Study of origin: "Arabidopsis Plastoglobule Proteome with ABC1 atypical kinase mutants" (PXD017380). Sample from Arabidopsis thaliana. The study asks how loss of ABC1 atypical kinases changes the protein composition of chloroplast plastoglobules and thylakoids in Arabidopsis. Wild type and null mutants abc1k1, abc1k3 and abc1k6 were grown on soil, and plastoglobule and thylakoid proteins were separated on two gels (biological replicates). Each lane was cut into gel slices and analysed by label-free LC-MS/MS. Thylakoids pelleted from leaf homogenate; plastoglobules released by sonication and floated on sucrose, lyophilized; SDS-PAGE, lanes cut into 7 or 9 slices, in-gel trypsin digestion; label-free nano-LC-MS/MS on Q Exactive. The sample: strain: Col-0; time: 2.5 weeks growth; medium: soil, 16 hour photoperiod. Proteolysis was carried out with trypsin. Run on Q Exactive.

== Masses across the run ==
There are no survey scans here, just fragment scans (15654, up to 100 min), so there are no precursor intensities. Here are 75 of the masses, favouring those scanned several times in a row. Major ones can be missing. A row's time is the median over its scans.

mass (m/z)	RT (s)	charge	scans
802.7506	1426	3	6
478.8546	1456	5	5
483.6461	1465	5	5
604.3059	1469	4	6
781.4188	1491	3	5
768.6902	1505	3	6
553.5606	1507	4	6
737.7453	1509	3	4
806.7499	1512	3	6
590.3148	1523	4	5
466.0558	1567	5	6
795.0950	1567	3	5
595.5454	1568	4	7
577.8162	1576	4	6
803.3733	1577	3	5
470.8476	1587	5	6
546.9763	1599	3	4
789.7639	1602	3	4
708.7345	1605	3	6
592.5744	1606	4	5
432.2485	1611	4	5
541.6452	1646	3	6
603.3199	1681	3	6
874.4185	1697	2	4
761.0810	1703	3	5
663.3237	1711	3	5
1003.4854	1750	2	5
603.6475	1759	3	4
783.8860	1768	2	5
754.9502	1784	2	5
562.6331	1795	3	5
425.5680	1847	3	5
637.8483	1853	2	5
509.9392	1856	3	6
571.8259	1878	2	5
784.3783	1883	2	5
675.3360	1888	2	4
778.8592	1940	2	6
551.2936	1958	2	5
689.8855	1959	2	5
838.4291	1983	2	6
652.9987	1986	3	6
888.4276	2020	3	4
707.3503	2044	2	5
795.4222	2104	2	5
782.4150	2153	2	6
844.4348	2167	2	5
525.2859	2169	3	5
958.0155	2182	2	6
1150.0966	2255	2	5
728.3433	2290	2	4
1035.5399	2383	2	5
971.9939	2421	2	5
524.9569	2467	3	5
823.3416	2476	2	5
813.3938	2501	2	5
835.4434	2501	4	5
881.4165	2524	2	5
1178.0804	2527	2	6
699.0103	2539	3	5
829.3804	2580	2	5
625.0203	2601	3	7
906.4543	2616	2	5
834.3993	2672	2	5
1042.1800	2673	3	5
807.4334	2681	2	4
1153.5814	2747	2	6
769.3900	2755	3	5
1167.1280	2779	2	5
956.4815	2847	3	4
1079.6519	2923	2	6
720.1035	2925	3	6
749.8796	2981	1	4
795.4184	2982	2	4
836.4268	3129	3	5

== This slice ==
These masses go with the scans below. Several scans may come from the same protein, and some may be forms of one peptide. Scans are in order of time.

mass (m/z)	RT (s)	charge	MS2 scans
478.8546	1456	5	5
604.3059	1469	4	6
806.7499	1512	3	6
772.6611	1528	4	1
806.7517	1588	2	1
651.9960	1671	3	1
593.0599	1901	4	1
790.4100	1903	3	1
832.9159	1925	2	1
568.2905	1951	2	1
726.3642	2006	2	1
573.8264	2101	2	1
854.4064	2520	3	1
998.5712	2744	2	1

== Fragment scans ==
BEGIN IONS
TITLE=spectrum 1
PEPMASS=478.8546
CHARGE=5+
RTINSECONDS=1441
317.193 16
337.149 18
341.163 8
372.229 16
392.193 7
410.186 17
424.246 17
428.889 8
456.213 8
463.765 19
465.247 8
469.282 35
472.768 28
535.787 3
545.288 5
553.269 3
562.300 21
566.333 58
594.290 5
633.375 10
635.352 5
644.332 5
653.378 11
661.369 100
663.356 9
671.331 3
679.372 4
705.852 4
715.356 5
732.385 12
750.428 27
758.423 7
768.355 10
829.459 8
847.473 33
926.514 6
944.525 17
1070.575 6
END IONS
Candidates, best first:
1. EPQKPVPPSQPSSSPPPSPPPQK (confidence 90%)
Protein: Light-harvesting complex-like protein OHP2, chloroplastic (OHP2, Q9FEC1)
Explained peaks: 337.149 -> b3-H2O | 372.229 -> y3 | 424.246 -> y8²⁺ | 456.213 -> int(PSSSP) | 463.765 -> y9-H2O²⁺ | 465.247 -> b4-H2O | 469.282 -> y4 | 472.768 -> y9²⁺ | 535.787 -> b10-H2O²⁺ | 553.269 -> int(PSSSPP) | 562.300 -> b5-H2O | 566.333 -> y5 | 594.290 -> int(PPSQPS) | 635.352 -> y6-H2O | 653.378 -> y6 | 661.369 -> b6-H2O | 679.372 -> b6 | 715.356 -> b14-NH3²⁺ | 750.428 -> y7 | 758.423 -> b7-H2O | 829.459 -> y8-H2O | 847.473 -> y8 | 926.514 -> y9-H2O | 944.525 -> y9 | 1070.575 -> b10-H2O

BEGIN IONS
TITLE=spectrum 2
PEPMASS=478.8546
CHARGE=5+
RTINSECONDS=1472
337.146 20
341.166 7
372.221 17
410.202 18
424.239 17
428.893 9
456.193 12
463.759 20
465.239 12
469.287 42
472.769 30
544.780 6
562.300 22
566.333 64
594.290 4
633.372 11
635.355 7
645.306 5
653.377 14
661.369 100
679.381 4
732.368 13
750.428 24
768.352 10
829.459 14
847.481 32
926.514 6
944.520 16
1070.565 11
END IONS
The same precursor as scan 1. The peaks in common include scan 1's y4, y5, y6, y7, y8, y8²⁺, y9 and y9²⁺.
Candidates, best first:
1. EPQKPVPPSQPSSSPPPSPPPQK (confidence 90%)
Protein: Light-harvesting complex-like protein OHP2, chloroplastic (OHP2, Q9FEC1)
Explained peaks: 337.146 -> b3-H2O | 372.221 -> y3 | 424.239 -> y8²⁺ | 463.759 -> y9-H2O²⁺ | 465.239 -> b4-H2O | 469.287 -> y4 | 472.769 -> y9²⁺ | 544.780 -> b10²⁺ | 562.300 -> b5-H2O | 566.333 -> y5 | 594.290 -> int(PPSQPS) | 635.355 -> y6-H2O | 653.377 -> y6 | 661.369 -> b6-H2O | 679.381 -> b6 | 750.428 -> y7 | 829.459 -> y8-H2O | 847.481 -> y8 | 926.514 -> y9-H2O | 944.520 -> y9 | 1070.565 -> b10-H2O

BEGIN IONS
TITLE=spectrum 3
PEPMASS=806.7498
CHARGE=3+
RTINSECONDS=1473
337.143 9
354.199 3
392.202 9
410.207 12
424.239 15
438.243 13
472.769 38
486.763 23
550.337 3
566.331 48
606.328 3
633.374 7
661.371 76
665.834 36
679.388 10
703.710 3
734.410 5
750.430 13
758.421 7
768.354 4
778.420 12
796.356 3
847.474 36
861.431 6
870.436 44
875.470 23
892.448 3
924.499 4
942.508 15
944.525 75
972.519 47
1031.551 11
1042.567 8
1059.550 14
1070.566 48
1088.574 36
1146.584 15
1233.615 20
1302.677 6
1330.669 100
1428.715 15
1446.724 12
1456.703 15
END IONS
Candidates, best first:
1. EPQKPVPPSQPSSSPPPS[Formyl]PPPQK (confidence 30%)
2. EPQKPVPPSQPSSS[Formyl]PPPSPPPQK (confidence 5%)
Protein: Light-harvesting complex-like protein OHP2, chloroplastic (OHP2, Q9FEC1), if the peptide is right
Explained peaks for the leading candidate: 410.207 -> int(PPSQ) | 486.763 -> y9²⁺ | 550.337 -> int(PQKPV) | 566.331 -> y5 | 606.328 -> int(PVPPSQ) | 661.371 -> b6-H2O | 665.834 -> y13²⁺ | 758.421 -> b7-H2O | 778.420 -> y7 | 861.431 -> y17-H2O²⁺ | 870.436 -> y17²⁺ | 875.470 -> y8 | 942.508 -> b9-H2O | 972.519 -> y9 | 1059.550 -> y10 | 1070.566 -> b10-H2O | 1088.574 -> b10 | 1146.584 -> y11 | 1233.615 -> y12 | 1330.669 -> y13 | 1428.715 -> b14-H2O | 1446.724 -> b14

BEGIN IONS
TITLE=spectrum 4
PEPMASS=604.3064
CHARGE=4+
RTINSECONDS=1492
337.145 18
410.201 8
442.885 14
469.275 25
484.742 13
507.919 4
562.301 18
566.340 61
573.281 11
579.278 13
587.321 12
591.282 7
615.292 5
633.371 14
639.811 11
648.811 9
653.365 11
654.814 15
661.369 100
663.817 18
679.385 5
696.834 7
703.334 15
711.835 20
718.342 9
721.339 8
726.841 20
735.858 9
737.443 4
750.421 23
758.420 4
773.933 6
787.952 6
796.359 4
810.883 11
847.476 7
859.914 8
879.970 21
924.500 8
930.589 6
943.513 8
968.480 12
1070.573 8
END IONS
Candidates, best first: none found

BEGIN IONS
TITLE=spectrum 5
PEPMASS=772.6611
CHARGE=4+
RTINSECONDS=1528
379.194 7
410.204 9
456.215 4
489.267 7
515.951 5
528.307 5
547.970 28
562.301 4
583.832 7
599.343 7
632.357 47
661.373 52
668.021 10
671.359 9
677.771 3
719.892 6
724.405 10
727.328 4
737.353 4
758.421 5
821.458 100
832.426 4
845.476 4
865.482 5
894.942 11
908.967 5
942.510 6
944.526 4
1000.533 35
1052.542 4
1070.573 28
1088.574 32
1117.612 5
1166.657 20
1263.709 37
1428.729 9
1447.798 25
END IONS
Candidates, best first:
1. EPQKPVPPSQPSSSPPPSPPPQK[Carbamidomethyl]AVAVDGK (confidence 35%)
Protein: Light-harvesting complex-like protein OHP2, chloroplastic (OHP2, Q9FEC1), if the peptide is right
Explained peaks: 410.204 -> int(PPSQ) | 489.267 -> y5 | 547.970 -> y16³⁺ | 562.301 -> b5-H2O | 583.832 -> y11²⁺ | 632.357 -> y12²⁺ | 661.373 -> b6-H2O | 724.405 -> y14²⁺ | 758.421 -> b7-H2O | 821.458 -> y16²⁺ | 942.510 -> b9-H2O | 1000.533 -> y20²⁺ | 1070.573 -> b10-H2O | 1088.574 -> b10 | 1166.657 -> y11 | 1263.709 -> y12 | 1428.729 -> b14-H2O | 1447.798 -> y14

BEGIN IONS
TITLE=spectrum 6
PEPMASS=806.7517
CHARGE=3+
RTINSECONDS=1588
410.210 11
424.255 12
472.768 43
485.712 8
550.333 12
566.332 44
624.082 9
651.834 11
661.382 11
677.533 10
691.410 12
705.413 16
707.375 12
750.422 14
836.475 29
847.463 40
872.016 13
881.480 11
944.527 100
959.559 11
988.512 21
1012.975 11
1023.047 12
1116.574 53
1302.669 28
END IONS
Candidates, best first:
1. [Formyl]-EPQKPVPPSQPSSSPPPSPPPQK (confidence 30%)
Protein: Light-harvesting complex-like protein OHP2, chloroplastic (OHP2, Q9FEC1), if the peptide is right
Explained peaks: 472.768 -> y9²⁺ | 550.333 -> int(PQKPV) | 566.332 -> y5 | 651.834 -> y13²⁺ | 707.375 -> b6 | 750.422 -> y7 | 847.463 -> y8 | 944.527 -> y9 | 988.512 -> b9 | 1116.574 -> b10 | 1302.669 -> y13

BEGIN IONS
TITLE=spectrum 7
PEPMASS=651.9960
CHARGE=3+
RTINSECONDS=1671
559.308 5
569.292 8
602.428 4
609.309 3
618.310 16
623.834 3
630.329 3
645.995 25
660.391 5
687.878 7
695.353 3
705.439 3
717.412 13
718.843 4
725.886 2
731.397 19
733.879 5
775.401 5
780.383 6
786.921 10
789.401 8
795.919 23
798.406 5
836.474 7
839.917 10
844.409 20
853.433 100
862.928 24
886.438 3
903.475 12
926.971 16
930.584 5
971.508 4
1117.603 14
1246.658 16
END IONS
Candidates, best first:
1. TFDESKETINKE[Methyl]IEEK (confidence 45%)
2. TFDESKETINK[Methyl]EIEEK (confidence 25%)
3. TFDESKETINKEIE[Methyl]EK (confidence 10%)
Protein: Plasma membrane-associated cation-binding protein 1 (PCAP1, Q96262)
Explained peaks for the leading candidate: 559.308 -> y9²⁺ | 569.292 -> y14³⁺ | 618.310 -> y15³⁺ | 623.834 -> y10²⁺ | 645.995 -> parent-H2O³⁺ | 687.878 -> y11²⁺ | 718.843 -> b12²⁺ | 731.397 -> y12²⁺ | 775.401 -> b13²⁺ | 786.921 -> y13-H2O²⁺ | 795.919 -> y13²⁺ | 839.917 -> b14²⁺ | 844.409 -> y14-H2O²⁺ | 853.433 -> y14²⁺ | 886.438 -> y7-NH3 | 903.475 -> y7 | 926.971 -> y15²⁺ | 1117.603 -> y9 | 1246.658 -> y10

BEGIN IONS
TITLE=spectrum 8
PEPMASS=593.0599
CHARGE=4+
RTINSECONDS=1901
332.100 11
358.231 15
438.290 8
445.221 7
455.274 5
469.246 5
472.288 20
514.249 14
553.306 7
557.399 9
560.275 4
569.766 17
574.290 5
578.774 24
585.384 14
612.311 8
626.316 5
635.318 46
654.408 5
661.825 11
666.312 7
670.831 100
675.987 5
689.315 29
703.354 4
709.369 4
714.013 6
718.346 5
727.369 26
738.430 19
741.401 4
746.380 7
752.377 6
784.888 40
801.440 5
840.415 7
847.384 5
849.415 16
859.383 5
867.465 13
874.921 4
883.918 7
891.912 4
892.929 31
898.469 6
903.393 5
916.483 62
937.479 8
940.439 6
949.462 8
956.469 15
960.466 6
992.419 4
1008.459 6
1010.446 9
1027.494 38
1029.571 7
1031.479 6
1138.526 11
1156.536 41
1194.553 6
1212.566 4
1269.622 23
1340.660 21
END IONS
Candidates, best first: no reliable match

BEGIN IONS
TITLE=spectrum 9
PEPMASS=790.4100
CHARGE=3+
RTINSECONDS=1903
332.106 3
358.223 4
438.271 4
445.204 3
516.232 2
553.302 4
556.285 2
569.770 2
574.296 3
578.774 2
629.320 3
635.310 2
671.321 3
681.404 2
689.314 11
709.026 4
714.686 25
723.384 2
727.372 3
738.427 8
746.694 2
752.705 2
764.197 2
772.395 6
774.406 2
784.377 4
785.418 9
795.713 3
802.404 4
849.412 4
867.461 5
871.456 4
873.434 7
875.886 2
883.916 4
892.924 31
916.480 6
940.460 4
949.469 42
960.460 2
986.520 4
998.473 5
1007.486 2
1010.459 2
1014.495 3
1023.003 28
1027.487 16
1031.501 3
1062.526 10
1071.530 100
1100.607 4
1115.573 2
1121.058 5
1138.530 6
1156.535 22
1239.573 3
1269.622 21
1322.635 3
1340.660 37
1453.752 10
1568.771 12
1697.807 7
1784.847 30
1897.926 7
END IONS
Candidates, best first: no confident match

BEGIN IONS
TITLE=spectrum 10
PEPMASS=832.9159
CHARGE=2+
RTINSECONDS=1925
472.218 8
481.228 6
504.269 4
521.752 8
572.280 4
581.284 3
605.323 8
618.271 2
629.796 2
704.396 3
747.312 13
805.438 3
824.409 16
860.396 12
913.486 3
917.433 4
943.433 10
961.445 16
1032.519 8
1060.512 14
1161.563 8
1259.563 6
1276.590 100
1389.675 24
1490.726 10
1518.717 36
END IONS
Candidates, best first:
1. RNDTMELTVTDIEK (confidence 99%)
Protein: ATP synthase subunit delta, chloroplastic (ATPD, Q9SSS9)
Explained peaks: 472.218 -> b8-H2O²⁺ | 481.228 -> b8²⁺ | 504.269 -> y4 | 521.752 -> b9-H2O²⁺ | 572.280 -> b10-H2O²⁺ | 581.284 -> b10²⁺ | 605.323 -> y5 | 618.271 -> b5 | 629.796 -> b11-H2O²⁺ | 747.312 -> b6 | 805.438 -> y7 | 824.409 -> parent-NH3²⁺ | 860.396 -> b7 | 943.433 -> b8-H2O | 961.445 -> b8 | 1032.519 -> a9 | 1060.512 -> b9 | 1161.563 -> b10 | 1259.563 -> b11-NH3 | 1276.590 -> b11 | 1389.675 -> b12 | 1490.726 -> y13-H2O | 1518.717 -> b13

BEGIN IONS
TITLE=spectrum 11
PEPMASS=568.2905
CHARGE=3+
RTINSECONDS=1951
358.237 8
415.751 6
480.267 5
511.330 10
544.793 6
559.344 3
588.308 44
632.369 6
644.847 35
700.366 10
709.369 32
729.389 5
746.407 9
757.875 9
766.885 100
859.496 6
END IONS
Candidates, best first:
1. GLDELSEEDRLTVAR (confidence 90%)
Protein: ATP synthase subunit beta, chloroplastic (atpB, P19366)
Explained peaks: 358.237 -> y6²⁺ | 415.751 -> y7²⁺ | 480.267 -> y8²⁺ | 544.793 -> y9²⁺ | 588.308 -> y10²⁺ | 644.847 -> y11²⁺ | 700.366 -> y12-H2O²⁺ | 709.369 -> y12²⁺ | 757.875 -> y13-H2O²⁺ | 766.885 -> y13²⁺

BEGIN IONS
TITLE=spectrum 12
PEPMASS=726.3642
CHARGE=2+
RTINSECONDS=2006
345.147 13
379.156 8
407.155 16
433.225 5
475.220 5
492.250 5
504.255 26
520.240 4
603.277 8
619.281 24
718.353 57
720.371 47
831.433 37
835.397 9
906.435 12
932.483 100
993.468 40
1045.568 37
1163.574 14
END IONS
Candidates, best first:
1. GGYEITIVDASNGR (confidence 90%)
Protein: Cytochrome f (petA, P56771)
Explained peaks: 407.155 -> b4 | 492.250 -> a5 | 504.255 -> y5 | 520.240 -> b5 | 603.277 -> b6-H2O | 619.281 -> y6 | 718.353 -> y7 | 831.433 -> y8 | 932.483 -> y9 | 1045.568 -> y10

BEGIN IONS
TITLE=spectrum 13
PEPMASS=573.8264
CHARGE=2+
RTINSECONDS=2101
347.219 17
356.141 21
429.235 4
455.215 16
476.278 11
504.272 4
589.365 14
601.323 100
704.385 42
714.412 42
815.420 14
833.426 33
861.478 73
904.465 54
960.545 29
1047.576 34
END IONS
Candidates, best first:
1. VSVFLPEEVK (confidence 99%)
Protein: Plasma membrane-associated cation-binding protein 1 (PCAP1, Q96262)
Explained peaks: 455.215 -> int(PEEV) | 504.272 -> y4 | 601.323 -> y5 | 714.412 -> y6 | 861.478 -> y7 | 960.545 -> y8 | 1047.576 -> y9
Further peaks fit a co-eluting peptide: ELAEDIESLK/2 at m/z 573.80, with 476.278 -> y4 | 704.385 -> y6 | 833.426 -> y7 | 904.465 -> y8

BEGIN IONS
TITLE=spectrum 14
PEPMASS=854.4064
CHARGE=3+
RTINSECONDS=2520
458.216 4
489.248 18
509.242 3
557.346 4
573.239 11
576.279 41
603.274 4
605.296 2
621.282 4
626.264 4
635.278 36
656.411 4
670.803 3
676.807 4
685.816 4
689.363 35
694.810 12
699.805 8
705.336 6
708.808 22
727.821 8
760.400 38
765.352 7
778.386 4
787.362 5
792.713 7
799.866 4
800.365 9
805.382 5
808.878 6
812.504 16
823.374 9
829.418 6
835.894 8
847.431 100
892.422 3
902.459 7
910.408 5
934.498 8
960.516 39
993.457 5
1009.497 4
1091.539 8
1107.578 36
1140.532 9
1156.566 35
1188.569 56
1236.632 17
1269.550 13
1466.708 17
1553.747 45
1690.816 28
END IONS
Candidates, best first:
1. NAPNM[Oxidation]VDIHSTEEFLSALSGAGER (confidence 99%)
Protein: Thioredoxin-like 2-2, chloroplastic (At4g29670, Q8LCT3)
Explained peaks: 489.248 -> y5 | 573.239 -> int(PNM[Oxidation]VD) | 576.279 -> y6 | 626.264 -> b6-NH3 | 689.363 -> y7 | 727.821 -> b13²⁺ | 760.400 -> y8 | 792.713 -> y22³⁺ | 829.418 -> y9-H2O | 847.431 -> y9 | 892.422 -> b16-H2O²⁺ | 902.459 -> y17²⁺ | 960.516 -> y10 | 993.457 -> b18²⁺ | 1009.497 -> y19²⁺ | 1107.578 -> y11 | 1156.566 -> y22-CH4SO²⁺ | 1188.569 -> y22²⁺ | 1236.632 -> y12 | 1466.708 -> y14 | 1553.747 -> y15 | 1690.816 -> y16

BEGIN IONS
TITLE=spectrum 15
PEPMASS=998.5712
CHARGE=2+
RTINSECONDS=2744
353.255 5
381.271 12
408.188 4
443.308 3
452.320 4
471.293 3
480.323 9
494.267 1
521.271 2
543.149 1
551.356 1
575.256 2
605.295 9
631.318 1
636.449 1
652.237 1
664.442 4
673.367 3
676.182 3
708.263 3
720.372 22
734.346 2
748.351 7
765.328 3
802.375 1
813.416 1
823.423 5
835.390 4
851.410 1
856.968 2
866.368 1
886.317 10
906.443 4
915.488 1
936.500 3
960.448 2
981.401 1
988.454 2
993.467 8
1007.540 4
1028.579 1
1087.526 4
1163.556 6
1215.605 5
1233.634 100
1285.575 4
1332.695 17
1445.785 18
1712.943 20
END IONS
Candidates, best first:
1. LAVPGILVPEALGYGNWVK (confidence 90%)
Protein: Chlorophyll a-b binding protein 6, chloroplastic (LHCA1, Q01667)
Explained peaks: 480.323 -> int(PGILV) | 551.356 -> b6 | 636.449 -> a7 | 664.442 -> b7 | 823.423 -> y7 | 856.968 -> y16²⁺ | 936.500 -> y8 | 1007.540 -> y9 | 1215.605 -> y11-H2O | 1233.634 -> y11 | 1332.695 -> y12 | 1445.785 -> y13 | 1712.943 -> y16

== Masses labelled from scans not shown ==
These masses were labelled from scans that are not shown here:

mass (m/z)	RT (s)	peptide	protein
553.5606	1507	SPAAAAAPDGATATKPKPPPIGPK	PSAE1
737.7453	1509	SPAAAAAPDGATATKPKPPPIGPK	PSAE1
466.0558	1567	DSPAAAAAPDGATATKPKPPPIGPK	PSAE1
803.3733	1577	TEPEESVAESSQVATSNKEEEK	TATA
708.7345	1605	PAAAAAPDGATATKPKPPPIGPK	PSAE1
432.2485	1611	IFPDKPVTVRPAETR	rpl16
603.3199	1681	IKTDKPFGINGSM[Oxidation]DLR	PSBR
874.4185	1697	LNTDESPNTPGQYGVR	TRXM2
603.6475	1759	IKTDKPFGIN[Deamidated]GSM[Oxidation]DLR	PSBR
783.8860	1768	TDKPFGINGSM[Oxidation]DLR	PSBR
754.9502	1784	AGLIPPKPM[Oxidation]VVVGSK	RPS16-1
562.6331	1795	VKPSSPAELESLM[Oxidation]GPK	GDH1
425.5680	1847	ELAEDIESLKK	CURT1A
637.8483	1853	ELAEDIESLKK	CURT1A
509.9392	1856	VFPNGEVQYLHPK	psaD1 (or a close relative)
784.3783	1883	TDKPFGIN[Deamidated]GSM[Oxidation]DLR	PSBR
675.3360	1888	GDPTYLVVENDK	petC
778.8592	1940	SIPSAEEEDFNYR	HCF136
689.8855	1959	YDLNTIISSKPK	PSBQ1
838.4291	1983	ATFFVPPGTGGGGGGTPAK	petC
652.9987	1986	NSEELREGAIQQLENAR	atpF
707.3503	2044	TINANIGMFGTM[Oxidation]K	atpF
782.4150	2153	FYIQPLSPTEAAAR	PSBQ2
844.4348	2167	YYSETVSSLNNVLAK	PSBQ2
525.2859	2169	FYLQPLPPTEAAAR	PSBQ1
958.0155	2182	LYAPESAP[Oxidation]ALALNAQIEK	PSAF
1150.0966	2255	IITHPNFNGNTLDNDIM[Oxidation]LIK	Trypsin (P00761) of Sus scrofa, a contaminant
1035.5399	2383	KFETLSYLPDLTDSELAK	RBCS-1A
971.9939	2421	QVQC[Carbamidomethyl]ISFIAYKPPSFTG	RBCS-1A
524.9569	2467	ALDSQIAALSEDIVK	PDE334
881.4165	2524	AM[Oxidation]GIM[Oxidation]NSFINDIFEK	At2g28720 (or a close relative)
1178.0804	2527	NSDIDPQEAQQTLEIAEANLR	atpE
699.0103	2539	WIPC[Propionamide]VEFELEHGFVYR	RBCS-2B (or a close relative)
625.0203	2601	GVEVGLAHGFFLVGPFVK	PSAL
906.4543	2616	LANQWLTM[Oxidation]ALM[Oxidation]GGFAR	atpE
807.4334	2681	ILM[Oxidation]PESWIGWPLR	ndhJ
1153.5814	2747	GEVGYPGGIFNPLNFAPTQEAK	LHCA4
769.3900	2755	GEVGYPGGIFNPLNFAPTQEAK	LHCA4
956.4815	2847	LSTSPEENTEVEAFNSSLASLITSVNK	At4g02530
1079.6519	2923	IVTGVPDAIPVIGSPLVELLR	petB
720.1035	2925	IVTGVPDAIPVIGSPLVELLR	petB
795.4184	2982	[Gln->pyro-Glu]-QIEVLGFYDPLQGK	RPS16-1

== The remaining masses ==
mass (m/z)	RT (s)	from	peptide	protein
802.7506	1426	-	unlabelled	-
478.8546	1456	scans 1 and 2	EPQKPVPPSQPSSSPPPSPPPQK	OHP2
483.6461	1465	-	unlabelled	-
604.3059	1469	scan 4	unlabelled	-
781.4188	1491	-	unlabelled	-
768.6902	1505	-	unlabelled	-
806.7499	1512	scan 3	EPQKPVPPSQPSSSPPPS[Formyl]PPPQK (only a guess)	OHP2, if the peptide is right
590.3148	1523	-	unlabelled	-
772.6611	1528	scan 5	EPQKPVPPSQPSSSPPPSPPPQK[Carbamidomethyl]AVAVDGK (only a guess)	OHP2, if the peptide is right
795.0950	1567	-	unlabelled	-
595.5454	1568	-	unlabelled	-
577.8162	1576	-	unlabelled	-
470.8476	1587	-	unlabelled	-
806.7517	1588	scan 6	[Formyl]-EPQKPVPPSQPSSSPPPSPPPQK (only a guess)	OHP2, if the peptide is right
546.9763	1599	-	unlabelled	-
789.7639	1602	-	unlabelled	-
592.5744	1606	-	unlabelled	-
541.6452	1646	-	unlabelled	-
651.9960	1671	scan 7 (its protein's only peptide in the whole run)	TFDESKETINKE[Methyl]IEEK (site uncertain)	PCAP1 (rests on one peptide)
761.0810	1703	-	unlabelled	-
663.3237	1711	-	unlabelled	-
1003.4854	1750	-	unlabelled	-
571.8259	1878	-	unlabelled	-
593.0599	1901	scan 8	unlabelled	-
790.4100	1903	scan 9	unlabelled	-
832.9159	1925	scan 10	RNDTMELTVTDIEK	ATPD
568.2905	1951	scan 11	GLDELSEEDRLTVAR	atpB
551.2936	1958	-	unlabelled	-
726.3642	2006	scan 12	GGYEITIVDASNGR	petA
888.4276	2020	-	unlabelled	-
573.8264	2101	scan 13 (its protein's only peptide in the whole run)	VSVFLPEEVK	PCAP1 (rests on one peptide)
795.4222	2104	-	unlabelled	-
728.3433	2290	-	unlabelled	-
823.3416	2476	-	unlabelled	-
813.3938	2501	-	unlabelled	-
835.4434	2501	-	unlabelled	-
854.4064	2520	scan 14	NAPNM[Oxidation]VDIHSTEEFLSALSGAGER	At4g29670
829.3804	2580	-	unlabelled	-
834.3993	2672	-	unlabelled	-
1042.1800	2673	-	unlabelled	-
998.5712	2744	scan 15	LAVPGILVPEALGYGNWVK	LHCA1
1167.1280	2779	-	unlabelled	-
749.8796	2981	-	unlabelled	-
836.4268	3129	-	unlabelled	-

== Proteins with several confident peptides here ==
- Scans 7 and 13: 2 peptides of Plasma membrane-associated cation-binding protein 1 (PCAP1, Q96262). These scans cover residues 32-47 and 126-135 of its 225 residues.